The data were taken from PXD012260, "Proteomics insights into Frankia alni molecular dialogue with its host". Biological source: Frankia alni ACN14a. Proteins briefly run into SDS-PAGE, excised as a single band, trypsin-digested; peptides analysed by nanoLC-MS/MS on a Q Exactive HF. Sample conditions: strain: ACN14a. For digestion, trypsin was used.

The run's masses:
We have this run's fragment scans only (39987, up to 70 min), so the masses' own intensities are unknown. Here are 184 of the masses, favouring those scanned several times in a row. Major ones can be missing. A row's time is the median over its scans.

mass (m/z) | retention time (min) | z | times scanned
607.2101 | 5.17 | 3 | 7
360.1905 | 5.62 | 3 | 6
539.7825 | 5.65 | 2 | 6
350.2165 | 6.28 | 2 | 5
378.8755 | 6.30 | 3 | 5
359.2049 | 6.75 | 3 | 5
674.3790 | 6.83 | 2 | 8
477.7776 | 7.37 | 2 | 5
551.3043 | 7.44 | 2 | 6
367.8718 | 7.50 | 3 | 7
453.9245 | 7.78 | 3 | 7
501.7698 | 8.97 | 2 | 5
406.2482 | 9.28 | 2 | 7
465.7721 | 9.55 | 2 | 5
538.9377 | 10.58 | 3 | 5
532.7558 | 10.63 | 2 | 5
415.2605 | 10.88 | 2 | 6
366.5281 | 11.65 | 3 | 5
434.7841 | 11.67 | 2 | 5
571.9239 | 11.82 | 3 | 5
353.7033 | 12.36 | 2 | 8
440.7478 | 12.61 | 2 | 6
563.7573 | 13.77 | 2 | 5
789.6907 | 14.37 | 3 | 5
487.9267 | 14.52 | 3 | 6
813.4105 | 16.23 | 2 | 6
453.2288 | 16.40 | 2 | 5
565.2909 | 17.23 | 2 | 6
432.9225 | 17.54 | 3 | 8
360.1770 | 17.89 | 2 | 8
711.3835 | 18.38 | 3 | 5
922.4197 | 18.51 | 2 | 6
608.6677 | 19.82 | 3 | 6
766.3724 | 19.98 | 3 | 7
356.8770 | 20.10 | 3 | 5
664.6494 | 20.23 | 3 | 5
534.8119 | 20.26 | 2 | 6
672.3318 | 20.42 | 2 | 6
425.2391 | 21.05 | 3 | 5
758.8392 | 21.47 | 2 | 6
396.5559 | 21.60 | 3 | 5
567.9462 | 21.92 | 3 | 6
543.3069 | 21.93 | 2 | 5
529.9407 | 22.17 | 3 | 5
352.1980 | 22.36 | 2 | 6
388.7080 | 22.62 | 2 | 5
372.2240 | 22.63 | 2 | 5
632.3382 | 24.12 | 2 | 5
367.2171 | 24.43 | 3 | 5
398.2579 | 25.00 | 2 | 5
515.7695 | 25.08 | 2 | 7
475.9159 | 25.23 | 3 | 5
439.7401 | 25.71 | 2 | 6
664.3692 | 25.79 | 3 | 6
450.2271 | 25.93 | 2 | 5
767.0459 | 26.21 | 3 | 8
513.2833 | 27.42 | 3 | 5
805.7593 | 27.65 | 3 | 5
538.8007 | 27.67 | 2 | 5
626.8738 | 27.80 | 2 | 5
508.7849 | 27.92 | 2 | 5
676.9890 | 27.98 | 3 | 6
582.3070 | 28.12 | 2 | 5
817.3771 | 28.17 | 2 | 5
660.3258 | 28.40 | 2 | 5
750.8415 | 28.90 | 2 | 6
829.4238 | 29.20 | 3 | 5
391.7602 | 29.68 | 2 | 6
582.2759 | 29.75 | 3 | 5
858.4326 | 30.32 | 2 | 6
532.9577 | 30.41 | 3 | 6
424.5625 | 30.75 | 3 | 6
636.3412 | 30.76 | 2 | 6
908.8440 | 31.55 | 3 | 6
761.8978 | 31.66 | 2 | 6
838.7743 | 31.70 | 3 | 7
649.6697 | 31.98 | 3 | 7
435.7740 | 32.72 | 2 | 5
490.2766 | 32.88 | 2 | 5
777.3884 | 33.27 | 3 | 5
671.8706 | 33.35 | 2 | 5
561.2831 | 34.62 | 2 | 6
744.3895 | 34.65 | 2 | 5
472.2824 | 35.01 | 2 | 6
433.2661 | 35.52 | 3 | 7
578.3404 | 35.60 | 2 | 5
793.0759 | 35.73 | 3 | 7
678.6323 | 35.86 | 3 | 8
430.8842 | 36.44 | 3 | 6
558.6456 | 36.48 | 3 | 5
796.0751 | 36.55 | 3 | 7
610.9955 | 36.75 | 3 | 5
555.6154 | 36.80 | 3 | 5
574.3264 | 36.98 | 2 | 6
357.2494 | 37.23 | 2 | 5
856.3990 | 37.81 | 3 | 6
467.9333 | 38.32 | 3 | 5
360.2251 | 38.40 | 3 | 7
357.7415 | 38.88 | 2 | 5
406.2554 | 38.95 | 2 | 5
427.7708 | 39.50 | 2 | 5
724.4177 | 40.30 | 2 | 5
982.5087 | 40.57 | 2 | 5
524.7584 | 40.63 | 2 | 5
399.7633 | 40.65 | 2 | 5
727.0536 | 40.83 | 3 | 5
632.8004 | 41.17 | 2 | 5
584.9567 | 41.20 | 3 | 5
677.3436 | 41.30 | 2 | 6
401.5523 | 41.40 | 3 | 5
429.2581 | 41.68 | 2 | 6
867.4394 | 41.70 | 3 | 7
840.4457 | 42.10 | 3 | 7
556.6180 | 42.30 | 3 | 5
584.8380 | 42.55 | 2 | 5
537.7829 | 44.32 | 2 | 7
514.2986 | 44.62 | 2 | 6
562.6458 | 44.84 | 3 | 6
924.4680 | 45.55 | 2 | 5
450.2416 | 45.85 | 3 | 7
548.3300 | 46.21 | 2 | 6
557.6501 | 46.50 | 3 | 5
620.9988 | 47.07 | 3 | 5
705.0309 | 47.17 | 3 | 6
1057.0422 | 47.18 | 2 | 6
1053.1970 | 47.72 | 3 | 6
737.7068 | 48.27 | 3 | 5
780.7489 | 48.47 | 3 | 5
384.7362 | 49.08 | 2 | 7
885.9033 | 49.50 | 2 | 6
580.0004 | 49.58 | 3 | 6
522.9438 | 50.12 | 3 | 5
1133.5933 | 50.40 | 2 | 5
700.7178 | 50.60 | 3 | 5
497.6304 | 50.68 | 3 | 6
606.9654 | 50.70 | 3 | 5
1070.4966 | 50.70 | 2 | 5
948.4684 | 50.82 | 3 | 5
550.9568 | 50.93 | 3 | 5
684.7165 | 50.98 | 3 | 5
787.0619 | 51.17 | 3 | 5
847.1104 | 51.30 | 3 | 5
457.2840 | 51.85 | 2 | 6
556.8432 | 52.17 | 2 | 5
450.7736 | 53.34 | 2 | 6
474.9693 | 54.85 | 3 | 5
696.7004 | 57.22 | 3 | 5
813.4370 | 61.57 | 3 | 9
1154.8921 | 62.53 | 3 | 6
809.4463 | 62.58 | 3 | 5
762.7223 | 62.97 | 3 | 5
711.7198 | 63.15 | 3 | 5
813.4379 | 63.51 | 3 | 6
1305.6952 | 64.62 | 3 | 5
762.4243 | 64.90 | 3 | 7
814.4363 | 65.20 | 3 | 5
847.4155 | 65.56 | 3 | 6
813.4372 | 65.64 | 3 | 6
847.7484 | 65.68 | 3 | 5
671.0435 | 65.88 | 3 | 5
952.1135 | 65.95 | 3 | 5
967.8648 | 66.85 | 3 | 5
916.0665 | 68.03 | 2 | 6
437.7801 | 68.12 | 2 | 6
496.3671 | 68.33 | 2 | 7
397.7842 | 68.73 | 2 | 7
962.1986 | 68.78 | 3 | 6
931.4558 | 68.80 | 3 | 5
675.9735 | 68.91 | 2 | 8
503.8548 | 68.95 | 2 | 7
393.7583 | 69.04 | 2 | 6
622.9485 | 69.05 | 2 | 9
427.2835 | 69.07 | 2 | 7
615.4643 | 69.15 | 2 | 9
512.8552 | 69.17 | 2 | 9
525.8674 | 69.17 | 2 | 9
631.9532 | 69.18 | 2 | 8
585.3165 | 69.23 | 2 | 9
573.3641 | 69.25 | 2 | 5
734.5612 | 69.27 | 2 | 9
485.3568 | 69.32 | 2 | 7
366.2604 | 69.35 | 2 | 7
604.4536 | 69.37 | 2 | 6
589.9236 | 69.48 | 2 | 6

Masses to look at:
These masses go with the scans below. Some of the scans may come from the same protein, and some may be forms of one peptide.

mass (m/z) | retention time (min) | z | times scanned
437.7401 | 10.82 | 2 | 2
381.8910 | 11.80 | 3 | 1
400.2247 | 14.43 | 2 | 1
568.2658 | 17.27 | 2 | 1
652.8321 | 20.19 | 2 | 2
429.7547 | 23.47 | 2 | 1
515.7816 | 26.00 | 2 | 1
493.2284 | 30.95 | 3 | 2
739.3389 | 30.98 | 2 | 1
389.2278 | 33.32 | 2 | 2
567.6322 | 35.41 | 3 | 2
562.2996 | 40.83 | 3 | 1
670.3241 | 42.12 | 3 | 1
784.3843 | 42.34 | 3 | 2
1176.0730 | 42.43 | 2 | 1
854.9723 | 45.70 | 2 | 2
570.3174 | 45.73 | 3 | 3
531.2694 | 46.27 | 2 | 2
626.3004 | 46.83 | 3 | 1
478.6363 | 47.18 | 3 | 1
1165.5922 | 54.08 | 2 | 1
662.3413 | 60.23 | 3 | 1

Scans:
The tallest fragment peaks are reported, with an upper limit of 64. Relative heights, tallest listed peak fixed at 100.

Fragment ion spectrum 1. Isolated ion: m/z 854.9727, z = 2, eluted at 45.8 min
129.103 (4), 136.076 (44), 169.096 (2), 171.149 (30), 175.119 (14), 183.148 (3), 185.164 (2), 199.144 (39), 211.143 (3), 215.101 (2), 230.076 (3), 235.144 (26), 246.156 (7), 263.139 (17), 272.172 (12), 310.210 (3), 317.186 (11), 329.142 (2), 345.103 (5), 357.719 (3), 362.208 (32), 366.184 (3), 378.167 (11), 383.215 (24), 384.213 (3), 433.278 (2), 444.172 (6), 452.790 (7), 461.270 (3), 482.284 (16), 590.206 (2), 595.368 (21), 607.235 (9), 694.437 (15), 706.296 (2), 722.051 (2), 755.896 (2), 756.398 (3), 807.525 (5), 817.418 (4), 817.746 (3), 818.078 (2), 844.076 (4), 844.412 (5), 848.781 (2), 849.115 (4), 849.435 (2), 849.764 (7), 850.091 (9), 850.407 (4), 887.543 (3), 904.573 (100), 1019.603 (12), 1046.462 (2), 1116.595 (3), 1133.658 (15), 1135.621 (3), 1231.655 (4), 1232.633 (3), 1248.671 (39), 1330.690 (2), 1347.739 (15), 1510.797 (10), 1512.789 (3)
Best hit: VVYVDNDPIVLVHAR
Assignment confidence: 99%
Competing matches: none
Identified fragments: 136.076 (imm Y) | 171.149 (a(2)) | 175.119 (y(1)) | 183.148 (internal PI-CO) | 199.144 (b(2)) | 211.143 (internal PI) | 215.101 (internal VD) | 230.076 (internal DN) | 235.144 (internal VY-CO) | 246.156 (y(2)) | 263.139 (internal VY) | 310.210 (internal PIV) | 345.103 (internal DND) | 362.208 (b(3)) | 366.184 (y(3)-NH3) | 378.167 (internal YVD) | 383.215 (y(3)) | 444.172 (internal VDND) | 452.790 (y(8)^2) | 482.284 (y(4)) | 595.368 (y(5)) | 694.437 (y(6)) | 807.525 (y(7)) | 887.543 (y(8)-NH3) | 904.573 (y(8)) | 1019.603 (y(9)) | 1231.655 (y(11)-NH3) | 1248.671 (y(11)) | 1347.739 (y(12)) | 1510.797 (y(13))

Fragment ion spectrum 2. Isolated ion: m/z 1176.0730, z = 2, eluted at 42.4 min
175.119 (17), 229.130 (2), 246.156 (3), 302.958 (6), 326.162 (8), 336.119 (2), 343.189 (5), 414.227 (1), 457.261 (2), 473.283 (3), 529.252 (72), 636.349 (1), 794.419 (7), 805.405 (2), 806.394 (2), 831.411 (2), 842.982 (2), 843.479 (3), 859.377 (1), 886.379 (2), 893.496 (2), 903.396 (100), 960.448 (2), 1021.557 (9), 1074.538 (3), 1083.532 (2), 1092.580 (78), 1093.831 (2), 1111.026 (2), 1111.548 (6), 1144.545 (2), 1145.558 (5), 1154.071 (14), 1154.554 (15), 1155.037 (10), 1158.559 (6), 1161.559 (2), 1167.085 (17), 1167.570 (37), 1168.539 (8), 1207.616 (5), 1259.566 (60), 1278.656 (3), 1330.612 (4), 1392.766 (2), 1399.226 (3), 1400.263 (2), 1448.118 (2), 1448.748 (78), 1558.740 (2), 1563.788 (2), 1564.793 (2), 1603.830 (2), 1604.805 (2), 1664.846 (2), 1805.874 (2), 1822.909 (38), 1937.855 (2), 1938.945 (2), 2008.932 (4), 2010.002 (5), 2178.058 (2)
Best hit: WRADGTTDGLADAQVGTYGAVAR
Assignment confidence: 99%
Competing matches: none
Identified fragments: 175.119 (y(1)) | 229.130 (y(2)-NH3) | 246.156 (y(2)) | 326.162 (b(2)-NH3) | 343.189 (b(2)) | 414.227 (b(3)) | 473.283 (y(5)) | 529.252 (b(4)) | 636.349 (y(6)) | 794.419 (y(8)) | 886.379 (b(8)-NH3) | 893.496 (y(9)) | 903.396 (b(8)) | 960.448 (y(20)-H2O^2) | 1021.557 (y(10)) | 1074.538 (y(22)-NH3^2) | 1092.580 (y(11)) | 1144.545 (b(11)) | 1167.085 (prec-H2O^2) | 1167.570 (prec-NH3^2) | 1207.616 (y(12)) | 1259.566 (b(12)) | 1278.656 (y(13)) | 1330.612 (b(13)) | 1448.748 (y(15)) | 1563.788 (y(16)) | 1564.793 (y(16)+i) | 1664.846 (y(17)) | 1805.874 (y(19)-NH3) | 1822.909 (y(19)) | 2008.932 (y(21))

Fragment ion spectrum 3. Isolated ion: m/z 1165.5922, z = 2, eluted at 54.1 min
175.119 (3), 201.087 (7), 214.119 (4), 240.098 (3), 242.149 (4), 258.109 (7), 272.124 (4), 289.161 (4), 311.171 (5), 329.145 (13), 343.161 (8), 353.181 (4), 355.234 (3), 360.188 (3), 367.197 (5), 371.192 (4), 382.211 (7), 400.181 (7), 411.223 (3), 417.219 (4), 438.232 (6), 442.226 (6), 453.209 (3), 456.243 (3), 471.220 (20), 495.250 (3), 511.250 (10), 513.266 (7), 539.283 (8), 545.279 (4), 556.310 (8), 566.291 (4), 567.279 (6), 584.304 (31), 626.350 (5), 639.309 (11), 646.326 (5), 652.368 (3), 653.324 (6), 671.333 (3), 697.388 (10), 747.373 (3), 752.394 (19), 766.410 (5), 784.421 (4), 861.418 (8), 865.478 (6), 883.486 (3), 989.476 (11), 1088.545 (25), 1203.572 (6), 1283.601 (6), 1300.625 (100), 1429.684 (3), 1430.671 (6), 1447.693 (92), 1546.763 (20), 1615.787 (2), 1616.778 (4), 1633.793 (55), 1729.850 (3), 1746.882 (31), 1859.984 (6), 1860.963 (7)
Best hit: AAAEQIISVFPDVQNTTQQNR
Assignment confidence: 99%
Competing matches: none
Identified fragments: 175.119 (y(1)) | 201.087 (internal AE) | 214.119 (b(3)) | 240.098 (internal EQ-H2O) | 242.149 (internal QI) | 258.109 (internal EQ) | 272.124 (internal AAE) | 289.161 (y(2)) | 329.145 (internal AEQ) | 343.161 (b(4)) | 353.181 (internal EQI-H2O) | 355.234 (internal QII) | 371.192 (internal EQI) | 400.181 (internal AAEQ) | 417.219 (y(3)) | 442.226 (internal AEQI) | 453.209 (b(5)-H2O) | 471.220 (b(5)) | 545.279 (y(4)) | 556.310 (a(6)) | 566.291 (b(6)-H2O) | 567.279 (b(6)-NH3) | 584.304 (b(6)) | 646.326 (y(5)) | 697.388 (b(7)) | 747.373 (y(6)) | 766.410 (b(8)-H2O) | 784.421 (b(8)) | 861.418 (y(7)) | 865.478 (b(9)-H2O) | 883.486 (b(9)) | 989.476 (y(8)) | 1088.545 (y(9)) | 1203.572 (y(10)) | 1283.601 (y(11)-NH3) | 1300.625 (y(11)) | 1429.684 (y(12)-H2O) | 1430.671 (y(12)-NH3) | 1447.693 (y(12)) | 1546.763 (y(13)) | 1615.787 (y(14)-H2O) | 1616.778 (y(14)-NH3) | 1633.793 (y(14)) | 1729.850 (y(15)-NH3) | 1746.882 (y(15))

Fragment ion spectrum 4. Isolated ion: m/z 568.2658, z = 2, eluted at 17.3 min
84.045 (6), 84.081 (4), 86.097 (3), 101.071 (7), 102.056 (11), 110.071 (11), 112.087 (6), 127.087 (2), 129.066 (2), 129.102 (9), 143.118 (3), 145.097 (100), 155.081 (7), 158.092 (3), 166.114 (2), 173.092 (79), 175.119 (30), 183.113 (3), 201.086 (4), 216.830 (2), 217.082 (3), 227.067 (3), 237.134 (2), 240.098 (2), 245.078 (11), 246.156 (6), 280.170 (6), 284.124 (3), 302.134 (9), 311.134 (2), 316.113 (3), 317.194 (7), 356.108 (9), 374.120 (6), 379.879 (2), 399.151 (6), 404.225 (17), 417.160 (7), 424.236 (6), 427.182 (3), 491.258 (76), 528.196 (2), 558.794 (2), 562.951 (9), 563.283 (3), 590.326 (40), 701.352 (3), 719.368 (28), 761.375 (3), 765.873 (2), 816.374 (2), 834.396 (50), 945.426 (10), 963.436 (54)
Best hit: TAEDEVSSAAR
Assignment confidence: 99%
Competing matches: none
Identified fragments: 84.045 (imm E-H2O) | 102.056 (imm E) | 112.087 (imm R-NH3) | 145.097 (a(2)) | 155.081 (b(2)-H2O) | 158.092 (y(1)-NH3) | 173.092 (b(2)) | 175.119 (y(1)) | 201.086 (internal AE) | 217.082 (internal ED-CO) | 227.067 (internal ED-H2O) | 245.078 (internal ED) | 246.156 (y(2)) | 284.124 (b(3)-H2O) | 302.134 (b(3)) | 316.113 (internal AED) | 317.194 (y(3)) | 356.108 (internal EDE-H2O) | 374.120 (internal EDE) | 399.151 (b(4)-H2O) | 404.225 (y(4)) | 417.160 (b(4)) | 491.258 (y(5)) | 528.196 (b(5)-H2O) | 590.326 (y(6)) | 701.352 (y(7)-H2O) | 719.368 (y(7)) | 834.396 (y(8)) | 945.426 (y(9)-H2O) | 963.436 (y(9))

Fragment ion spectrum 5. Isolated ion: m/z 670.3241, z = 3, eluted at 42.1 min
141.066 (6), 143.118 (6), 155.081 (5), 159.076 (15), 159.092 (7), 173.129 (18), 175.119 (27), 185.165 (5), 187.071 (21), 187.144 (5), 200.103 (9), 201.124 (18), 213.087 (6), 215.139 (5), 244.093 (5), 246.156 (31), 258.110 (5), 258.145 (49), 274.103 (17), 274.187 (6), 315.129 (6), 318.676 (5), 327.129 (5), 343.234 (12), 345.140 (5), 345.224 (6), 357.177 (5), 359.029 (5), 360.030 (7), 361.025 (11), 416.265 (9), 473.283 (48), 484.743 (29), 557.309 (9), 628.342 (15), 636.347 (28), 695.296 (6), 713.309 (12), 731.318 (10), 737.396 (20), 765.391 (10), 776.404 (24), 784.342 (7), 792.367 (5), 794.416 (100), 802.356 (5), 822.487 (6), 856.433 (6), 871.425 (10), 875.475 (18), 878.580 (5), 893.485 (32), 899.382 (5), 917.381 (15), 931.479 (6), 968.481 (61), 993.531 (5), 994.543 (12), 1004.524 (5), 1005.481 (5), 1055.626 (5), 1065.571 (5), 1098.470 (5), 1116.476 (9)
Against scan 2, this peptide measures about 342.18 Da lighter. The peaks in common include scan 2's y(1), y(2), y(5), y(6), y(8) and y(9). Shifted by that mass: that scan's b(4) to 187.071 (b(2) here), b(11) to 802.356 (b(9) here), b(12) to 917.381 (b(10) here).
Best hit: ADGTTDGLADAQVGTYGAVAR
Assignment confidence: 99%
Competing matches: none
Identified fragments: 159.076 (a(2)) | 175.119 (y(1)) | 187.071 (b(2)) | 200.103 (internal AQ) | 244.093 (b(3)) | 246.156 (y(2)) | 258.110 (internal ADA) | 258.145 (internal VGT) | 274.103 (internal DGT) | 315.129 (internal DAQ) | 318.676 (y(6)^2) | 327.129 (b(4)-H2O) | 345.140 (b(4)) | 345.224 (y(3)) | 357.177 (internal DGLA) | 416.265 (y(4)) | 473.283 (y(5)) | 636.347 (y(6)) | 713.309 (b(8)-H2O) | 731.318 (b(8)) | 737.396 (y(7)) | 776.404 (y(8)-H2O) | 784.342 (b(9)-H2O) | 794.416 (y(8)) | 802.356 (b(9)) | 875.475 (y(9)-H2O) | 893.485 (y(9)) | 899.382 (b(10)-H2O) | 917.381 (b(10)) | 1004.524 (y(10)-NH3) | 1098.470 (b(12)-H2O) | 1116.476 (b(12))

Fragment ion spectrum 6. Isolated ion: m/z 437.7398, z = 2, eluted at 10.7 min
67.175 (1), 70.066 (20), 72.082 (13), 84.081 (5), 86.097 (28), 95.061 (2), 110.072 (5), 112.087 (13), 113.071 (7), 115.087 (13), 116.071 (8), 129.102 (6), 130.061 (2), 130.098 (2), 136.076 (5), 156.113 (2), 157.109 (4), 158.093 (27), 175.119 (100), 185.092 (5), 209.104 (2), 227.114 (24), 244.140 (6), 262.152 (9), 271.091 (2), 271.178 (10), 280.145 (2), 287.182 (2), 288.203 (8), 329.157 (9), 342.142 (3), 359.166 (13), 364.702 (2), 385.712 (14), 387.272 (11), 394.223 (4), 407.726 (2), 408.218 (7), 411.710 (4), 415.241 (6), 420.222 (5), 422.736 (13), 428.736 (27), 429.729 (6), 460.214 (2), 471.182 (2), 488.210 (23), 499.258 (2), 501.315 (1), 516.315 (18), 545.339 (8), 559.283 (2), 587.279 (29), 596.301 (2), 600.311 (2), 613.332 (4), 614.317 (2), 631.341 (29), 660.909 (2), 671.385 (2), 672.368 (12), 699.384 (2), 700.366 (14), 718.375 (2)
Best hit: SRDEVLR
Assignment confidence: 99%
Competing matches: none
Identified fragments: 72.082 (imm V) | 86.097 (imm L/I) | 112.087 (imm R-NH3) | 157.109 (y(1)-H2O) | 158.093 (y(1)-NH3) | 175.119 (y(1)) | 227.114 (b(2)-NH3) | 244.140 (b(2)) | 271.178 (y(2)-NH3) | 288.203 (y(2)) | 342.142 (b(3)-NH3) | 359.166 (b(3)) | 385.712 (y(6)-NH3^2) | 387.272 (y(3)) | 394.223 (y(6)^2) | 428.736 (prec-H2O^2) | 460.214 (a(4)) | 471.182 (b(4)-NH3) | 488.210 (b(4)) | 516.315 (y(4)) | 559.283 (a(5)) | 587.279 (b(5)) | 613.332 (y(5)-H2O) | 614.317 (y(5)-NH3) | 631.341 (y(5)) | 672.368 (a(6)) | 700.366 (b(6))

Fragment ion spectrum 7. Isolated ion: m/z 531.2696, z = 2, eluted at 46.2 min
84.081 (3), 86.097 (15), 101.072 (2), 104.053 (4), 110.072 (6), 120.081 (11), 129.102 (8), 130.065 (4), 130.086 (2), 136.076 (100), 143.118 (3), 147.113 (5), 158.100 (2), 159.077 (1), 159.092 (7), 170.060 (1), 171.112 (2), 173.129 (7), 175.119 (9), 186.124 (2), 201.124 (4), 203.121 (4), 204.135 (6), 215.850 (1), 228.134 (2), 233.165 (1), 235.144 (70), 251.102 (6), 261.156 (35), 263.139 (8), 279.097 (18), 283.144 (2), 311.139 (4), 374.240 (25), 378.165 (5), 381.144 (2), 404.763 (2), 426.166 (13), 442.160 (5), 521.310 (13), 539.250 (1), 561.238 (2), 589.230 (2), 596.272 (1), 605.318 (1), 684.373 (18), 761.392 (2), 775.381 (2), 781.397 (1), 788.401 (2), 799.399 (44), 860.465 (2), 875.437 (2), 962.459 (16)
Best hit: VYDYFLGGK
Assignment confidence: 99%
Competing matches: none
Identified fragments: 84.081 (imm K-NH3) | 86.097 (imm L/I) | 120.081 (imm F) | 129.102 (y(1)-H2O) | 130.086 (y(1)-NH3) | 136.076 (imm Y) | 143.118 (internal LG-CO) | 147.113 (y(1)) | 171.112 (internal LG) | 186.124 (y(2)-H2O) | 204.135 (y(2)) | 228.134 (internal LGG) | 235.144 (a(2)) | 251.102 (internal YD-CO) | 261.156 (y(3)) | 263.139 (b(2)) | 279.097 (internal YD) | 283.144 (internal YF-CO) | 311.139 (internal YF) | 374.240 (y(4)) | 378.165 (b(3)) | 426.166 (internal DYF) | 442.160 (internal YDY) | 521.310 (y(5)) | 539.250 (internal DYFL) | 589.230 (internal YDYF) | 684.373 (y(6)) | 799.399 (y(7)) | 962.459 (y(8))

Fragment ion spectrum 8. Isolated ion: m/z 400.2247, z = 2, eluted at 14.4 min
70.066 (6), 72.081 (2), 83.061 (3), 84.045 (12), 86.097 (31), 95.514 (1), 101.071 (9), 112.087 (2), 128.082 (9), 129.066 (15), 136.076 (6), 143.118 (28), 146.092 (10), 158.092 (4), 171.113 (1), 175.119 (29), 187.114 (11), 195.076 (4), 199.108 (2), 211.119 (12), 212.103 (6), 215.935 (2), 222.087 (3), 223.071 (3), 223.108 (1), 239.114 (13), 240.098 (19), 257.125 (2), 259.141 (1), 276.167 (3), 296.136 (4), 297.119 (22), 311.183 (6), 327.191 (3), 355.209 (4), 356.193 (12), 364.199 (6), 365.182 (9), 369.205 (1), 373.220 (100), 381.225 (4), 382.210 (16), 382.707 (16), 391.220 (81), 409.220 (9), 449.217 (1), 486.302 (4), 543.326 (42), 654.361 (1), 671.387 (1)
Best hit: QQGIPTR
Assignment confidence: 99%
Competing matches: none
Identified fragments: 70.066 (imm P) | 84.045 (imm Q-NH3) | 86.097 (imm L/I) | 101.071 (a(1)) | 112.087 (imm R-NH3) | 143.118 (internal GI-CO) | 158.092 (y(1)-NH3) | 171.113 (internal GI) | 175.119 (y(1)) | 199.108 (internal PT) | 239.114 (b(2)-H2O) | 240.098 (b(2)-NH3) | 257.125 (b(2)) | 259.141 (y(2)-NH3) | 276.167 (y(2)) | 296.136 (b(3)-H2O) | 297.119 (b(3)-NH3) | 327.191 (y(6)-H2O^2) | 355.209 (y(3)-H2O) | 356.193 (y(3)-NH3) | 373.220 (y(3)) | 391.220 (prec-H2O^2) | 409.220 (b(4)-H2O) | 486.302 (y(4)) | 543.326 (y(5)) | 654.361 (y(6)-NH3) | 671.387 (y(6))

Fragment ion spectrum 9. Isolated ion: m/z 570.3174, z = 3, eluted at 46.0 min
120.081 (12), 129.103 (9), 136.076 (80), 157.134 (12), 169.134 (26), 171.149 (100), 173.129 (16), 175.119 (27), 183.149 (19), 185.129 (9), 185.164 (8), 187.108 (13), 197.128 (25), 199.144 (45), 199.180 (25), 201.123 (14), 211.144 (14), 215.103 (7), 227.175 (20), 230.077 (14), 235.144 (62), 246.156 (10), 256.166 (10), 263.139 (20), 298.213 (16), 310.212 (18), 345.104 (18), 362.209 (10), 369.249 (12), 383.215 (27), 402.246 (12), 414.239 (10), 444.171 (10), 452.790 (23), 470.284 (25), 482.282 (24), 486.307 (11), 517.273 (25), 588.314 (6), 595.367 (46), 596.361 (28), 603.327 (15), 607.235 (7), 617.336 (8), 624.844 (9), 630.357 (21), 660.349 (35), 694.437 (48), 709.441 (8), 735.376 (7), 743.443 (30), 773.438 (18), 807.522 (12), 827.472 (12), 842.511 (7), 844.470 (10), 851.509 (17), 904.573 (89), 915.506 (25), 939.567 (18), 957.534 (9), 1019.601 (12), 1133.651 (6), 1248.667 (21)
Same neutral mass as scan 1, at another charge and at about the same time. Shared peaks include scan 1's y(4), y(5), y(6), y(7), y(8), y(8)^2, y(9) and y(11).
Best hit: VVYVDNDPIVLVHAR
Assignment confidence: 99%
Competing matches: none
Identified fragments: 136.076 (imm Y) | 171.149 (a(2)) | 175.119 (y(1)) | 183.149 (internal PI-CO) | 187.108 (internal VD-CO) | 199.144 (b(2)) | 211.144 (internal PI) | 215.103 (internal VD) | 230.077 (internal DN) | 235.144 (internal VY-CO) | 246.156 (y(2)) | 263.139 (internal VY) | 310.212 (internal PIV) | 345.104 (internal DND) | 362.209 (b(3)) | 383.215 (y(3)) | 444.171 (internal VDND) | 452.790 (y(8)^2) | 482.282 (y(4)) | 595.367 (y(5)) | 624.844 (y(11)^2) | 694.437 (y(6)) | 807.522 (y(7)) | 904.573 (y(8)) | 1019.601 (y(9)) | 1133.651 (y(10)) | 1248.667 (y(11))

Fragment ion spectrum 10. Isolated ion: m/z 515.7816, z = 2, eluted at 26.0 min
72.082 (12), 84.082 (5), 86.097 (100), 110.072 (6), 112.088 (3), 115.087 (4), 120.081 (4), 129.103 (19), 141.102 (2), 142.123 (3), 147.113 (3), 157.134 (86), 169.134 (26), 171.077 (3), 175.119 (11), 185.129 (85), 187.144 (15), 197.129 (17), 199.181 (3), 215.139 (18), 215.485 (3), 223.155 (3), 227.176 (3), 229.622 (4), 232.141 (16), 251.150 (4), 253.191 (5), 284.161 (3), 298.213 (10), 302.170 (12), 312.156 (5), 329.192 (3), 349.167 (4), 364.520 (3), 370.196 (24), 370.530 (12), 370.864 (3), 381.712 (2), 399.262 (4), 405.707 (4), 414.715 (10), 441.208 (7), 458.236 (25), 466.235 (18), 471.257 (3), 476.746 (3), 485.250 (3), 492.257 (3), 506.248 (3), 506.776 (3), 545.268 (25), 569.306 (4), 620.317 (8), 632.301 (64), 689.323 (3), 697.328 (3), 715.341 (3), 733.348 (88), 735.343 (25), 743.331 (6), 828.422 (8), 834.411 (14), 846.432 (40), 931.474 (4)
Best hit: ALLTSSPEGR
Assignment confidence: 99%
Competing matches: none
Identified fragments: 86.097 (imm L/I) | 112.088 (imm R-NH3) | 157.134 (a(2)) | 175.119 (y(1)) | 185.129 (b(2)) | 187.144 (internal LT-CO) | 199.181 (internal LL-CO) | 215.139 (internal LT) | 227.176 (internal LL) | 232.141 (y(2)) | 284.161 (internal LTS-H2O) | 298.213 (b(3)) | 302.170 (internal LTS) | 399.262 (b(4)) | 414.715 (y(8)-H2O^2) | 441.208 (y(4)-NH3) | 458.236 (y(4)) | 471.257 (y(9)-H2O^2) | 506.776 (prec-H2O^2) | 545.268 (y(5)) | 632.301 (y(6)) | 715.341 (y(7)-H2O) | 733.348 (y(7)) | 828.422 (y(8)-H2O) | 846.432 (y(8))
Further peaks fit a co-eluting peptide: VPVDGAYGPR, 2+, precursor 515.77. Ions: 197.129 (b(2)) | 329.192 (y(3)) | 492.257 (y(4)) | 620.317 (y(6)) | 735.343 (y(7)) | 834.411 (y(8))

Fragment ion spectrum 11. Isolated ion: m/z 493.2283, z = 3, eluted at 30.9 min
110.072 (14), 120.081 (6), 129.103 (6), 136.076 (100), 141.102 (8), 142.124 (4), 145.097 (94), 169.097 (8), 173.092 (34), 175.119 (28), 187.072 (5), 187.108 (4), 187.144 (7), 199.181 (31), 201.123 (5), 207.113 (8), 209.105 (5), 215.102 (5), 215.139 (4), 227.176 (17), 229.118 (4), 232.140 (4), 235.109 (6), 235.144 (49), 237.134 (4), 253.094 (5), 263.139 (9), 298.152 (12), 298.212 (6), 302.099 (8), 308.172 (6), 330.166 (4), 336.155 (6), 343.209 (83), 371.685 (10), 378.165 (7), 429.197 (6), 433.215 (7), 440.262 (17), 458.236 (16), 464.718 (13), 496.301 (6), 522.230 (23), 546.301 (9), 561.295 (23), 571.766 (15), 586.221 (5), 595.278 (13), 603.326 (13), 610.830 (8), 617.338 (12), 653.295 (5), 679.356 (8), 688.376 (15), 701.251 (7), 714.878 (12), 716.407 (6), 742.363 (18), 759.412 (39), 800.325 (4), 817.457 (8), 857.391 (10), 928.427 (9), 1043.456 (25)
Best hit: TAYVDADFHDPAR
Assignment confidence: 99%
Competing matches: none
Identified fragments: 110.072 (imm H) | 120.081 (imm F) | 136.076 (imm Y) | 141.102 (internal PA-CO) | 145.097 (a(2)) | 169.097 (internal PA) | 173.092 (b(2)) | 175.119 (y(1)) | 187.072 (internal DA) | 187.108 (internal VD-CO) | 207.113 (internal AY-CO) | 215.102 (internal VD) | 235.109 (internal AY) | 235.144 (internal YV-CO) | 253.094 (internal HD) | 263.139 (internal YV) | 298.152 (y(5)^2) | 302.099 (internal DAD) | 336.155 (b(3)) | 343.209 (y(3)) | 371.685 (y(6)^2) | 378.165 (internal YVD) | 429.197 (y(7)^2) | 458.236 (y(4)) | 464.718 (y(8)^2) | 522.230 (y(9)^2) | 571.766 (y(10)^2) | 653.295 (y(11)^2) | 742.363 (y(6)) | 857.391 (y(7)) | 928.427 (y(8)) | 1043.456 (y(9))
Further peaks fit a co-eluting peptide: LLAAAINSGR, 2+, precursor 493.29. Ions: 227.176 (b(2)) | 232.140 (y(2)) | 298.212 (b(3)) | 433.215 (y(4)) | 546.301 (y(5)) | 617.338 (y(6)) | 688.376 (y(7)) | 759.412 (y(8))

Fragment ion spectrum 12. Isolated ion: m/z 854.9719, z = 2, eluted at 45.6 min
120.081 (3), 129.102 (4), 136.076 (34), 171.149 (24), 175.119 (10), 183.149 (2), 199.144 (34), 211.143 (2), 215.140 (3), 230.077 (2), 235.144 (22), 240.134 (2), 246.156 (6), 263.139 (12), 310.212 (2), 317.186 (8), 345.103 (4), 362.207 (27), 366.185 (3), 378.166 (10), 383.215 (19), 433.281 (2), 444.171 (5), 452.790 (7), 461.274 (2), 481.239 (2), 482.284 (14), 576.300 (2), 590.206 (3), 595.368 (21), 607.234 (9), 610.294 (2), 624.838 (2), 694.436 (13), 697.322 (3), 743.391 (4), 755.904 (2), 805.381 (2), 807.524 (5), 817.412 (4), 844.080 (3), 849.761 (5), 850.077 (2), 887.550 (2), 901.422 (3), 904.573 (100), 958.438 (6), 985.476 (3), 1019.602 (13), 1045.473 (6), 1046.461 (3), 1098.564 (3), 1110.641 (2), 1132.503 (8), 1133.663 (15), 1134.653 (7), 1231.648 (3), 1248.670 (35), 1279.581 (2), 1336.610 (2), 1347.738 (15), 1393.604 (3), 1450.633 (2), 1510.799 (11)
The same neutral mass as scan 9, at another charge and at about the same time. Recurring here: that scan's y(5), y(6), y(7), y(8), y(8)^2, y(9), y(11) and y(11)^2.
Best hit: VVYVDNDPIVLVHAR
Assignment confidence: 99%
Competing matches: none
Identified fragments: 136.076 (imm Y) | 171.149 (a(2)) | 175.119 (y(1)) | 183.149 (internal PI-CO) | 199.144 (b(2)) | 211.143 (internal PI) | 230.077 (internal DN) | 235.144 (internal VY-CO) | 246.156 (y(2)) | 263.139 (internal VY) | 310.212 (internal PIV) | 345.103 (internal DND) | 362.207 (b(3)) | 366.185 (y(3)-NH3) | 378.166 (internal YVD) | 383.215 (y(3)) | 433.281 (a(4)) | 444.171 (internal VDND) | 452.790 (y(8)^2) | 461.274 (b(4)) | 482.284 (y(4)) | 576.300 (b(5)) | 595.368 (y(5)) | 624.838 (y(11)^2) | 694.436 (y(6)) | 755.904 (y(13)^2) | 807.524 (y(7)) | 887.550 (y(8)-NH3) | 904.573 (y(8)) | 1019.602 (y(9)) | 1231.648 (y(11)-NH3) | 1248.670 (y(11)) | 1347.738 (y(12)) | 1510.799 (y(13))
Further peaks fit a co-eluting peptide: GSLGGGFSSGGFSGGSFSR, 2+, precursor 854.39. Ions: 610.294 (y(6)) | 697.322 (y(7)) | 901.422 (y(9)) | 958.438 (y(10)) | 1045.473 (y(11)) | 1132.503 (y(12)) | 1450.633 (y(16))

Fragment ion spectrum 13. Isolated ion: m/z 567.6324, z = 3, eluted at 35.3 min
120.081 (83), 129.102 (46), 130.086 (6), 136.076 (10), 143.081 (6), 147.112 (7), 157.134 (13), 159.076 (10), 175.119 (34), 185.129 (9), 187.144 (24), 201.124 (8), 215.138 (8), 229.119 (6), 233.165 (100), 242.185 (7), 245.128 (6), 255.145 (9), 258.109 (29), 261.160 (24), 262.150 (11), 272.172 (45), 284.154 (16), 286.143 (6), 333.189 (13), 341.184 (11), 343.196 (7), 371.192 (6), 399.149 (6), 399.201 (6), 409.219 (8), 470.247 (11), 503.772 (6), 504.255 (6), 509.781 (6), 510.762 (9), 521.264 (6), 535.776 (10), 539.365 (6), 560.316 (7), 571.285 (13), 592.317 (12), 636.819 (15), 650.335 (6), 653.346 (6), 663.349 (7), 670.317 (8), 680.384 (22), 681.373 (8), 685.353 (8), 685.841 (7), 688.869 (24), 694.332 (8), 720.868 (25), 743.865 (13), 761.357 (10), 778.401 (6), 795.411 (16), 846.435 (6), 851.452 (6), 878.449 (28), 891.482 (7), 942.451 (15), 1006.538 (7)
Best hit: FIAADLKM(ox)DIPHSAR
Assignment confidence: 99%
Competing matches: none
Identified fragments: 120.081 (imm F) | 143.081 (internal AA) | 157.134 (internal IA-CO) | 159.076 (internal SA) | 175.119 (y(1)) | 185.129 (internal IA) | 201.124 (internal DL-CO) | 229.119 (internal DL) | 233.165 (a(2)) | 242.185 (internal LK) | 258.109 (internal AAD) | 261.160 (b(2)) | 284.154 (y(5)^2) | 333.189 (y(3)) | 371.192 (internal IAAD) | 470.247 (y(4)) | 503.772 (y(9)-CH4SO^2) | 535.776 (y(9)^2) | 560.316 (y(10)-CH4SO^2) | 592.317 (y(10)^2) | 653.346 (y(12)-CH4SO^2) | 680.384 (y(6)) | 685.353 (y(12)^2) | 688.869 (y(13)-CH4SO^2) | 720.868 (y(13)^2) | 795.411 (y(7)) | 878.449 (y(8)-CH4SO) | 942.451 (y(8)) | 1006.538 (y(9)-CH4SO)

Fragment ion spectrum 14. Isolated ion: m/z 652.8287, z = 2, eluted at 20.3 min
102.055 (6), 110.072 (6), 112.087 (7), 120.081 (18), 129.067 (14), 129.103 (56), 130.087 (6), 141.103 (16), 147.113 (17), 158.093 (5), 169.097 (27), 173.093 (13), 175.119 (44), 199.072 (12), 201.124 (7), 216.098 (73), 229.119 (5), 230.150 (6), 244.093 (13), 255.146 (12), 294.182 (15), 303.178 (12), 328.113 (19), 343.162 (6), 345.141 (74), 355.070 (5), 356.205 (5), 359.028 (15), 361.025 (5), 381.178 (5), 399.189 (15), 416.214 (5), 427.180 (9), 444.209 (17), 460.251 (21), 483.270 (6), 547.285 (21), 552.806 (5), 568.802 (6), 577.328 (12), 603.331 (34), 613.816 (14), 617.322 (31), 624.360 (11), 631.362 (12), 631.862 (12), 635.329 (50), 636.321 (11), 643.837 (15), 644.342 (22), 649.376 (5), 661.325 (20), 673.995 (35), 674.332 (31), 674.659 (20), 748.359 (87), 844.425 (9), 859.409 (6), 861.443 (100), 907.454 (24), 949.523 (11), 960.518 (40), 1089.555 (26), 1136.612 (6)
Best hit: TNEVLSNSPSTR
Assignment confidence: 99%
Competing matches: none
Identified fragments: 102.055 (imm E) | 112.087 (imm R-NH3) | 158.093 (y(1)-NH3) | 175.119 (y(1)) | 199.072 (b(2)-NH3) | 201.124 (internal LS) | 216.098 (b(2)) | 229.119 (internal EV) | 244.093 (internal NE) | 328.113 (b(3)-NH3) | 343.162 (internal NEV) | 345.141 (b(3)) | 416.214 (a(4)) | 427.180 (b(4)-NH3) | 444.209 (b(4)) | 460.251 (y(4)) | 547.285 (y(5)) | 661.325 (y(6)) | 748.359 (y(7)) | 844.425 (y(8)-NH3) | 861.443 (y(8)) | 960.518 (y(9)) | 1089.555 (y(10))

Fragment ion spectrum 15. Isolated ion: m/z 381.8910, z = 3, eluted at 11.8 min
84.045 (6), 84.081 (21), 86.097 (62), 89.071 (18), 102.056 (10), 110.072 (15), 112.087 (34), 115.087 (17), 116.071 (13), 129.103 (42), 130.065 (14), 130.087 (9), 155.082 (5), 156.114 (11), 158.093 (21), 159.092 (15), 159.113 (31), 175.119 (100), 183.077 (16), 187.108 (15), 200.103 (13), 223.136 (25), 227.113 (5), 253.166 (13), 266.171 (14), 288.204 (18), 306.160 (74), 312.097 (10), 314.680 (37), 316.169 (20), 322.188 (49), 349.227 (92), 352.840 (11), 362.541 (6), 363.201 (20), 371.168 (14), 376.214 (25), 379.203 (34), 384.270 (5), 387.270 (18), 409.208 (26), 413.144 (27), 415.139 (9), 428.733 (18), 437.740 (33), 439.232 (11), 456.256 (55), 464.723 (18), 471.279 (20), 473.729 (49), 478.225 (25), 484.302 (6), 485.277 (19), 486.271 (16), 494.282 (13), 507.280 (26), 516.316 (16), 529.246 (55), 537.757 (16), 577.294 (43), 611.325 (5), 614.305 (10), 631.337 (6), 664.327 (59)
Against scan 6, this peptide measures about 269.19 Da heavier. Recurring here: that scan's y(1), y(2), y(3), y(4) and y(5).
Best hit: LRSRDEVLR
Assignment confidence: 99%
Competing matches: none
Identified fragments: 84.045 (imm E-H2O) | 86.097 (imm L/I) | 102.056 (imm E) | 112.087 (imm R-NH3) | 158.093 (y(1)-NH3) | 175.119 (y(1)) | 253.166 (b(2)-NH3) | 288.204 (y(2)) | 314.680 (b(5)^2) | 316.169 (y(5)^2) | 376.214 (prec-NH3^3) | 379.203 (b(6)^2) | 387.270 (y(3)) | 428.733 (b(7)^2) | 437.740 (y(7)^2) | 485.277 (b(8)^2) | 507.280 (y(8)-NH3^2) | 516.316 (y(4)) | 611.325 (b(5)-NH3) | 614.305 (y(5)-NH3) | 631.337 (y(5))

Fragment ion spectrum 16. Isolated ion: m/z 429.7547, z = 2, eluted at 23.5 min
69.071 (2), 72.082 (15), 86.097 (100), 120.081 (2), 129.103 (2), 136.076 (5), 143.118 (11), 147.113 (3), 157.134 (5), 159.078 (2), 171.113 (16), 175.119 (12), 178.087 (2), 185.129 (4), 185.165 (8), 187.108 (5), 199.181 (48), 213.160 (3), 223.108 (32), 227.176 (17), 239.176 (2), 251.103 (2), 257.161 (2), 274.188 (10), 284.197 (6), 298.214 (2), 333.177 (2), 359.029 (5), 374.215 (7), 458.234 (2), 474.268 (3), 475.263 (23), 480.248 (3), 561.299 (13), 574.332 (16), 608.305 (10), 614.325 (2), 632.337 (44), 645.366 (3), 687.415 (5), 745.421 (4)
Best hit: ILASAEVR
Assignment confidence: 99%
Competing matches: none
Identified fragments: 72.082 (imm V) | 86.097 (imm L/I) | 157.134 (internal LA-CO) | 159.078 (internal AS) | 175.119 (y(1)) | 185.129 (internal LA) | 199.181 (a(2)) | 227.176 (b(2)) | 257.161 (y(2)-NH3) | 274.188 (y(2)) | 298.214 (b(3)) | 474.268 (y(4)) | 561.299 (y(5)) | 614.325 (y(6)-H2O) | 632.337 (y(6)) | 745.421 (y(7))
Further peaks fit a co-eluting peptide: VALVTGAAR, 2+, precursor 429.26. Ions: 171.113 (b(2)) | 284.197 (b(3)) | 374.215 (y(4)) | 475.263 (y(5)) | 574.332 (y(6)) | 687.415 (y(7))

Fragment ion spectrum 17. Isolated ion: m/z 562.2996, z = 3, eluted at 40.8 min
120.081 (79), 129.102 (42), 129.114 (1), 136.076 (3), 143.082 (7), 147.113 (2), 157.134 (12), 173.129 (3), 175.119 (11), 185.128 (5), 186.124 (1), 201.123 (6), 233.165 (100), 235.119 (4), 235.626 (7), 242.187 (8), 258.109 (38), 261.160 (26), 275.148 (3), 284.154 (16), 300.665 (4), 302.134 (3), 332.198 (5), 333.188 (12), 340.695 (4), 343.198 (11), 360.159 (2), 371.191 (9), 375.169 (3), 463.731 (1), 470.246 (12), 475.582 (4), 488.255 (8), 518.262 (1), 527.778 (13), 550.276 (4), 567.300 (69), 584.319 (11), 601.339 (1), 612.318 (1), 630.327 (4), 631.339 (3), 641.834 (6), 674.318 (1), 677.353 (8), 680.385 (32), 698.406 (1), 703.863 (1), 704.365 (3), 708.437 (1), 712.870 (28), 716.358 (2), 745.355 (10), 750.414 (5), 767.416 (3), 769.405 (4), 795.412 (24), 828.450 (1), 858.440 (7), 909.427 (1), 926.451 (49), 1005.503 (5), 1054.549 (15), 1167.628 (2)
Compared with scan 13, the neutral mass is about 16.00 Da lighter. Recurring here: that scan's b(2), y(1), y(3), y(4), y(5)^2, y(6) and y(7). Moved by the same mass, divided by the ion's charge: scan 13's y(8) to 926.451, y(9)^2 to 527.778, y(10)^2 to 584.319, y(12)^2 to 677.353, y(13)^2 to 712.870.
Best hit: FIAADLKMDIPHSAR
Assignment confidence: 99%
Competing matches: none
Identified fragments: 120.081 (imm F) | 129.114 (imm R) | 143.082 (internal AA) | 157.134 (internal IA-CO) | 175.119 (y(1)) | 185.128 (internal IA) | 233.165 (a(2)) | 235.119 (internal PH) | 235.626 (y(4)^2) | 242.187 (internal LK) | 258.109 (internal AAD) | 261.160 (b(2)) | 275.148 (y(5)-H2O^2) | 284.154 (y(5)^2) | 332.198 (b(3)) | 333.188 (y(3)) | 340.695 (y(6)^2) | 360.159 (internal MDI) | 371.191 (internal IAAD) | 375.169 (internal KMD) | 463.731 (y(8)^2) | 470.246 (y(4)) | 475.582 (y(13)^3) | 488.255 (internal DLKM) | 518.262 (b(5)) | 527.778 (y(9)^2) | 550.276 (y(5)-NH3) | 567.300 (y(5)) | 584.319 (y(10)^2) | 631.339 (b(6)) | 641.834 (y(11)^2) | 677.353 (y(12)^2) | 680.385 (y(6)) | 703.863 (y(13)-H2O^2) | 704.365 (y(13)-NH3^2) | 712.870 (y(13)^2) | 769.405 (y(14)^2) | 795.412 (y(7)) | 909.427 (y(8)-NH3) | 926.451 (y(8)) | 1005.503 (b(9)) | 1054.549 (y(9)) | 1167.628 (y(10))

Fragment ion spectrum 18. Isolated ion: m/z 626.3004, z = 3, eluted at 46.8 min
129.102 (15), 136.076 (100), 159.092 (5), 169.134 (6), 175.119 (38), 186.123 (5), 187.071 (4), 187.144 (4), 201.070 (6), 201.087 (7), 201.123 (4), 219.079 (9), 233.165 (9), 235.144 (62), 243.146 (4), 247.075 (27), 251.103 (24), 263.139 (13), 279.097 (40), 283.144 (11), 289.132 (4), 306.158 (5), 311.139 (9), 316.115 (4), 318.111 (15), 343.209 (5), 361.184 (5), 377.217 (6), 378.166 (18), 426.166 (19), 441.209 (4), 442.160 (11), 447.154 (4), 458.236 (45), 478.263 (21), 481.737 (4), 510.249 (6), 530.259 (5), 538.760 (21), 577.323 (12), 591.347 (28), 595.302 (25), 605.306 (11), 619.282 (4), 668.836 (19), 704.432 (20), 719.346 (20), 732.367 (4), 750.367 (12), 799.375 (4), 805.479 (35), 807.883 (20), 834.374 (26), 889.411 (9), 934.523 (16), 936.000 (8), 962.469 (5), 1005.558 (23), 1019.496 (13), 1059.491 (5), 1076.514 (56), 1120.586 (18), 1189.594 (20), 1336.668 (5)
Compared with scan 7, the neutral mass is about 815.35 Da heavier. Recurring here: scan 7's b(2) and b(3). Moved by the same mass: that scan's y(1) to 962.469 (y(8) here), y(2) to 1019.496 (y(9) here), y(3) to 1076.514 (y(10) here), y(4) to 1189.594 (y(11) here), y(5) to 1336.668 (y(12) here).
Best hit: VYDYFLGGKDNFPADR
Assignment confidence: 99%
Competing matches: none
Identified fragments: 136.076 (imm Y) | 175.119 (y(1)) | 186.123 (internal GK) | 187.071 (internal AD) | 235.144 (a(2)) | 243.146 (internal GGK) | 251.103 (internal YD-CO) | 263.139 (b(2)) | 279.097 (internal YD) | 283.144 (internal YF-CO) | 311.139 (internal YF) | 361.184 (y(3)) | 378.166 (b(3)) | 426.166 (internal DYF) | 441.209 (y(4)-NH3) | 442.160 (internal YDY) | 458.236 (y(4)) | 481.737 (y(8)^2) | 510.249 (y(9)^2) | 538.760 (y(10)^2) | 595.302 (y(11)^2) | 605.306 (y(5)) | 668.836 (y(12)^2) | 719.346 (y(6)) | 750.367 (y(13)^2) | 799.375 (y(14)-NH3^2) | 807.883 (y(14)^2) | 834.374 (y(7)) | 889.411 (y(15)^2) | 962.469 (y(8)) | 1019.496 (y(9)) | 1059.491 (y(10)-NH3) | 1076.514 (y(10)) | 1189.594 (y(11)) | 1336.668 (y(12))

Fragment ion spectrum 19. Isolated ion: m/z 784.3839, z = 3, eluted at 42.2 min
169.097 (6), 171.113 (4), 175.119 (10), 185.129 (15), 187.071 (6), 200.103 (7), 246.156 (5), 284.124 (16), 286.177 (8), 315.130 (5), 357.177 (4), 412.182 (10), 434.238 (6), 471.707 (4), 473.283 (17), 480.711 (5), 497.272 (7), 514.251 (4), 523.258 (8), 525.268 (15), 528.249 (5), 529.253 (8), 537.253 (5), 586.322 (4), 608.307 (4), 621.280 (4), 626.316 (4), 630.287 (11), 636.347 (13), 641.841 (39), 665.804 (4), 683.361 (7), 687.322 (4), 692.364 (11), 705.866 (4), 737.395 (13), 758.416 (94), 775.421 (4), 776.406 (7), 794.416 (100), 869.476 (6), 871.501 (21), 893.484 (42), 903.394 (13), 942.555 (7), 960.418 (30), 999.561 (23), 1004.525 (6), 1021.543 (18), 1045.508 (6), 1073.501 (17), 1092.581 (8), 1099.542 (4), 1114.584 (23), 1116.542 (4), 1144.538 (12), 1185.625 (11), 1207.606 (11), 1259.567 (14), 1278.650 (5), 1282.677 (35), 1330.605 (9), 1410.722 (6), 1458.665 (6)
The same neutral mass as scan 2, in a different charge state and at about the same time. Shared peaks include that scan's y(5), y(6), y(8), y(9), y(10), y(11), y(12) and y(13).
Best hit: WRADGTTDGLADAQVGTYGAVAR
Assignment confidence: 99%
Competing matches: none
Identified fragments: 171.113 (internal GL) | 175.119 (y(1)) | 187.071 (internal AD) | 200.103 (internal AQ) | 246.156 (y(2)) | 315.130 (internal DAQ) | 357.177 (internal DGLA) | 471.707 (b(9)-H2O^2) | 473.283 (y(5)) | 480.711 (b(9)^2) | 528.249 (b(10)-H2O^2) | 529.253 (b(4)) | 537.253 (b(10)^2) | 621.280 (b(12)-H2O^2) | 630.287 (b(12)^2) | 636.347 (y(6)) | 665.804 (b(13)^2) | 687.322 (b(6)) | 737.395 (y(7)) | 776.406 (y(8)-H2O) | 794.416 (y(8)) | 893.484 (y(9)) | 903.394 (b(8)) | 960.418 (b(9)) | 1004.525 (y(10)-NH3) | 1021.543 (y(10)) | 1045.508 (a(10)) | 1073.501 (b(10)) | 1092.581 (y(11)) | 1116.542 (a(11)) | 1144.538 (b(11)) | 1207.606 (y(12)) | 1259.567 (b(12)) | 1278.650 (y(13)) | 1330.605 (b(13)) | 1458.665 (b(14))
Further peaks fit a co-eluting peptide: ALTPADGALPQVTASR, 2+, precursor 784.43. Ions: 185.129 (b(2)) | 286.177 (b(3)) | 434.238 (y(4)) | 626.316 (b(7)) | 758.416 (y(7)) | 871.501 (y(8)) | 999.561 (y(10)) | 1114.584 (y(11)) | 1185.625 (y(12)) | 1282.677 (y(13))

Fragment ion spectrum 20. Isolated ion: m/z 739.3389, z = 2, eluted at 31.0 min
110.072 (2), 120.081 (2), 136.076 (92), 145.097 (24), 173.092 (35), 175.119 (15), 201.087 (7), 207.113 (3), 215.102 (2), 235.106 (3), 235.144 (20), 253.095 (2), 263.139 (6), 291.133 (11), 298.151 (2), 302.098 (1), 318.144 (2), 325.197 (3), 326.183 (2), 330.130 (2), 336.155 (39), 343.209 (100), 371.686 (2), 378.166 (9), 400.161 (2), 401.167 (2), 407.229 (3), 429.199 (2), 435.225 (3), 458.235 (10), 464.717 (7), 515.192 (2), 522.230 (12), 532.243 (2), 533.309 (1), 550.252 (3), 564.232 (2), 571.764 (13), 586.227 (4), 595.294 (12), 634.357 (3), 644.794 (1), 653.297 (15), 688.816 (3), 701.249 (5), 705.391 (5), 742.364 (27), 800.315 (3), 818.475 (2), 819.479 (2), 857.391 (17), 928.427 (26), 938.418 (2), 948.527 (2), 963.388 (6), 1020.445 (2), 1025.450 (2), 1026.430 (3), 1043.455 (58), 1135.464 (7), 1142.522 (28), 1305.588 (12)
The same neutral mass as scan 11, at another charge and at about the same time. Shared peaks include that scan's y(7), y(7)^2, y(8), y(8)^2, y(9), y(9)^2, y(10)^2 and y(11)^2.
Best hit: TAYVDADFHDPAR
Assignment confidence: 99%
Competing matches: none
Identified fragments: 110.072 (imm H) | 120.081 (imm F) | 136.076 (imm Y) | 145.097 (a(2)) | 173.092 (b(2)) | 175.119 (y(1)) | 207.113 (internal AY-CO) | 215.102 (internal VD) | 235.106 (internal AY) | 235.144 (internal YV-CO) | 253.095 (internal HD) | 263.139 (internal YV) | 302.098 (internal DAD) | 318.144 (b(3)-H2O) | 325.197 (y(3)-H2O) | 326.183 (y(3)-NH3) | 336.155 (b(3)) | 343.209 (y(3)) | 371.686 (y(6)^2) | 378.166 (internal YVD) | 400.161 (internal DFH) | 401.167 (internal VDAD) | 407.229 (a(4)) | 429.199 (y(7)^2) | 435.225 (b(4)) | 458.235 (y(4)) | 464.717 (y(8)^2) | 515.192 (internal DFHD) | 522.230 (y(9)^2) | 532.243 (b(5)-H2O) | 550.252 (b(5)) | 571.764 (y(10)^2) | 595.294 (y(5)) | 653.297 (y(11)^2) | 688.816 (y(12)^2) | 742.364 (y(6)) | 857.391 (y(7)) | 928.427 (y(8)) | 1020.445 (b(9)) | 1025.450 (y(9)-H2O) | 1026.430 (y(9)-NH3) | 1043.455 (y(9)) | 1135.464 (b(10)) | 1142.522 (y(10)) | 1305.588 (y(11))
Further peaks fit a co-eluting peptide: AEEYGSHDKTFEIATTGTVR, 3+, precursor 738.02. Ions: 201.087 (b(2)) | 330.130 (b(3)) | 634.357 (y(6)) | 705.391 (y(7)) | 818.475 (y(8))

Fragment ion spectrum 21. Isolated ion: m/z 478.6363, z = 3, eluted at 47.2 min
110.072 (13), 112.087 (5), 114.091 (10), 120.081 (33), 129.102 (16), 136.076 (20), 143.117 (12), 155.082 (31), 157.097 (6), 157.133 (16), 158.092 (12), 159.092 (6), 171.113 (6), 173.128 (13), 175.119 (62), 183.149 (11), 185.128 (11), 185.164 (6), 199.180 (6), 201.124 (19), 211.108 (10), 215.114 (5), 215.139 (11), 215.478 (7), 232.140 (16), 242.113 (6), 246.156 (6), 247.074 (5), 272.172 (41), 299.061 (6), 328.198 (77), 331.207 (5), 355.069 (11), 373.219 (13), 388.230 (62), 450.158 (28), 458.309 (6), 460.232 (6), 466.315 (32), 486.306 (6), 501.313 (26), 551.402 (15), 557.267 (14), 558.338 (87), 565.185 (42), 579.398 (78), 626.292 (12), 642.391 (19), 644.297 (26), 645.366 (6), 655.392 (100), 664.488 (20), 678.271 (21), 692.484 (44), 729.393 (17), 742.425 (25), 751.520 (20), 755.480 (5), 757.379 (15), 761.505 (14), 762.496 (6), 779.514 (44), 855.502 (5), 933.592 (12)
Best hit: RPLVLLSPGLGVGR
Assignment confidence: 99%
Competing matches: none
Identified fragments: 112.087 (imm R-NH3) | 129.102 (internal GV-CO) | 143.117 (internal GL-CO) | 155.082 (internal PG) | 157.097 (internal GV) | 158.092 (y(1)-NH3) | 171.113 (internal GL) | 173.128 (internal LS-CO) | 175.119 (y(1)) | 201.124 (internal LS) | 215.114 (y(2)-NH3) | 232.140 (y(2)) | 242.113 (internal SPG) | 328.198 (y(7)^2) | 331.207 (y(3)) | 388.230 (y(4)) | 466.315 (b(4)) | 501.313 (y(5)) | 551.402 (a(5)) | 558.338 (y(6)) | 579.398 (b(5)) | 655.392 (y(7)) | 664.488 (a(6)) | 692.484 (b(6)) | 742.425 (y(8)) | 751.520 (a(7)) | 761.505 (b(7)-H2O) | 762.496 (b(7)-NH3) | 779.514 (b(7)) | 855.502 (y(9)) | 933.592 (b(9))

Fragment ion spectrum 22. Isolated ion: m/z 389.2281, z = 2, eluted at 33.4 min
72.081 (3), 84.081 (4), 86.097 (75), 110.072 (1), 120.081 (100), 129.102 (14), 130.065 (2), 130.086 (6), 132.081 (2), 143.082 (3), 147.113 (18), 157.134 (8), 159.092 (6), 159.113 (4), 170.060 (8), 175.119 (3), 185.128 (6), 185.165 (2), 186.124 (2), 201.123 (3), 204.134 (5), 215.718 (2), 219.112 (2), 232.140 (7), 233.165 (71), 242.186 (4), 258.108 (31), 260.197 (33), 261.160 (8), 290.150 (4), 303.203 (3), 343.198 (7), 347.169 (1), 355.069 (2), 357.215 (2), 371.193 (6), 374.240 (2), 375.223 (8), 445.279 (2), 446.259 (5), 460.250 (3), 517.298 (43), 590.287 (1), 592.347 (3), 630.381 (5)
Relative to scan 17, the neutral mass is about 907.44 Da lighter. The peaks in common include that scan's b(2). Moved by the same mass: that scan's y(9) to 147.113 (y(1) here), y(10) to 260.197 (y(2) here).
Best hit: FIAADLK
Assignment confidence: 99%
Competing matches: none
Identified fragments: 84.081 (imm K-NH3) | 86.097 (imm L/I) | 120.081 (imm F) | 129.102 (y(1)-H2O) | 130.086 (y(1)-NH3) | 143.082 (internal AA) | 147.113 (y(1)) | 233.165 (a(2)) | 242.186 (y(2)-H2O) | 258.108 (internal AAD) | 260.197 (y(2)) | 261.160 (b(2)) | 357.215 (y(3)-H2O) | 371.193 (internal IAAD) | 375.223 (y(3)) | 446.259 (y(4)) | 517.298 (y(5)) | 630.381 (y(6))
Further peaks fit a co-eluting peptide: IAFAAVGK, 2+, precursor 388.74. Ions: 185.128 (b(2)) | 204.134 (y(2)) | 303.203 (y(3)) | 374.240 (y(4)) | 445.279 (y(5)) | 592.347 (y(6))

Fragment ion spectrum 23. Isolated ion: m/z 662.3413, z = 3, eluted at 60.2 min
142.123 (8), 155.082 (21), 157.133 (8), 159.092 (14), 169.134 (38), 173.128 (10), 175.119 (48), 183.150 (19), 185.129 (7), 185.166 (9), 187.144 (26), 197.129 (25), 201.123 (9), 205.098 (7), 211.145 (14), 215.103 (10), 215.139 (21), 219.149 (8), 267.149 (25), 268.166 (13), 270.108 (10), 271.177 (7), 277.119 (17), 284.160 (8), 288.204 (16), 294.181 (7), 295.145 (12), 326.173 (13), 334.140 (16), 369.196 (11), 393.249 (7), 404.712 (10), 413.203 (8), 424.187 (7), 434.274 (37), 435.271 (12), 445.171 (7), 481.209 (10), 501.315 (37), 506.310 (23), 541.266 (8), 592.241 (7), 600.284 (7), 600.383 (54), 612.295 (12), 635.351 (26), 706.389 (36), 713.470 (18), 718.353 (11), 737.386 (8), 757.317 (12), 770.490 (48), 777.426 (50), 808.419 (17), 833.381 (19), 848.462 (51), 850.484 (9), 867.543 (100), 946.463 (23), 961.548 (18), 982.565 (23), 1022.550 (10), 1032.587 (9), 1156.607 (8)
Best hit: FFEGFEFVDPGLVNVLR
Assignment confidence: 99%
Competing matches: none
Identified fragments: 175.119 (y(1)) | 267.149 (a(2)) | 268.166 (internal PGL) | 270.108 (internal DPG) | 271.177 (y(2)-NH3) | 288.204 (y(2)) | 295.145 (b(2)) | 334.140 (internal FEG) | 424.187 (b(3)) | 434.274 (y(8)^2) | 481.209 (b(4)) | 501.315 (y(4)) | 600.383 (y(5)) | 713.470 (y(6)) | 757.317 (b(6)) | 770.490 (y(7)) | 867.543 (y(8)) | 982.565 (y(9))
Further peaks fit a co-eluting peptide: LTPVPVSEQALAAAEAFLR, 3+, precursor 661.70. Ions: 215.139 (b(2)) | 435.271 (y(3)) | 506.310 (y(4)) | 635.351 (y(5)) | 706.389 (y(6)) | 777.426 (y(7)) | 848.462 (y(8)) | 961.548 (y(9)) | 1022.550 (b(10)) | 1032.587 (y(10))

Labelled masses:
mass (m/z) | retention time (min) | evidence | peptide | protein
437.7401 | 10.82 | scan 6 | SRDEVLR | Methyltransferase (Q0RIJ1)
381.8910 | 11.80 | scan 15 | LRSRDEVLR | Methyltransferase (Q0RIJ1)
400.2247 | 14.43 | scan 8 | QQGIPTR | Methyltransferase (Q0RIJ1)
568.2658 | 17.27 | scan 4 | TAEDEVSSAAR | Methyltransferase (Q0RIJ1)
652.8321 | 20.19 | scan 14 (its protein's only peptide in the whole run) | TNEVLSNSPSTR | DUF6879 domain-containing protein (Q0RTQ3) (rests on one peptide)
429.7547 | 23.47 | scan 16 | ILASAEVR | Methyltransferase (Q0RIJ1)
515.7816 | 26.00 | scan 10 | ALLTSSPEGR | Methyltransferase (Q0RIJ1)
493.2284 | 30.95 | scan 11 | TAYVDADFHDPAR | Methyltransferase (Q0RIJ1)
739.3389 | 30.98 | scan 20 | TAYVDADFHDPAR | Methyltransferase (Q0RIJ1)
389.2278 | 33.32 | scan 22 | FIAADLK | Methyltransferase (Q0RIJ1)
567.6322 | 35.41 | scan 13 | FIAADLKM(ox)DIPHSAR | Methyltransferase (Q0RIJ1)
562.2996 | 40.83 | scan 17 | FIAADLKMDIPHSAR | Methyltransferase (Q0RIJ1)
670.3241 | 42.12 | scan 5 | ADGTTDGLADAQVGTYGAVAR | Methyltransferase (Q0RIJ1)
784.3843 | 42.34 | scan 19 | WRADGTTDGLADAQVGTYGAVAR | Methyltransferase (Q0RIJ1)
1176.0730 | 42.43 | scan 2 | WRADGTTDGLADAQVGTYGAVAR | Methyltransferase (Q0RIJ1)
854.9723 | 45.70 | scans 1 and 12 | VVYVDNDPIVLVHAR | Methyltransferase (Q0RIJ1)
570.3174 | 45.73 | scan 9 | VVYVDNDPIVLVHAR | Methyltransferase (Q0RIJ1)
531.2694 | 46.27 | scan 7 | VYDYFLGGK | Methyltransferase (Q0RIJ1)
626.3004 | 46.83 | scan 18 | VYDYFLGGKDNFPADR | Methyltransferase (Q0RIJ1)
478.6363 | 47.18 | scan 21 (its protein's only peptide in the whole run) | RPLVLLSPGLGVGR | Lipase (Q0RJH0) (rests on one peptide)
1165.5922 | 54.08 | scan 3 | AAAEQIISVFPDVQNTTQQNR | Methyltransferase (Q0RIJ1)
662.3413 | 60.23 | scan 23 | FFEGFEFVDPGLVNVLR | Methyltransferase (Q0RIJ1)

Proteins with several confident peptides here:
- Scans 1, 2, 3, 4, 5, 6, 7, 8, 9, 10, 11, 12, 13, 15, 16, 17, 18, 19, 20, 22 and 23: 16 peptides of Methyltransferase (FRAAL4035, Q0RIJ1). These scans cover residues 3-13, 21-72, 117-162 and 228-283 of its 285 residues.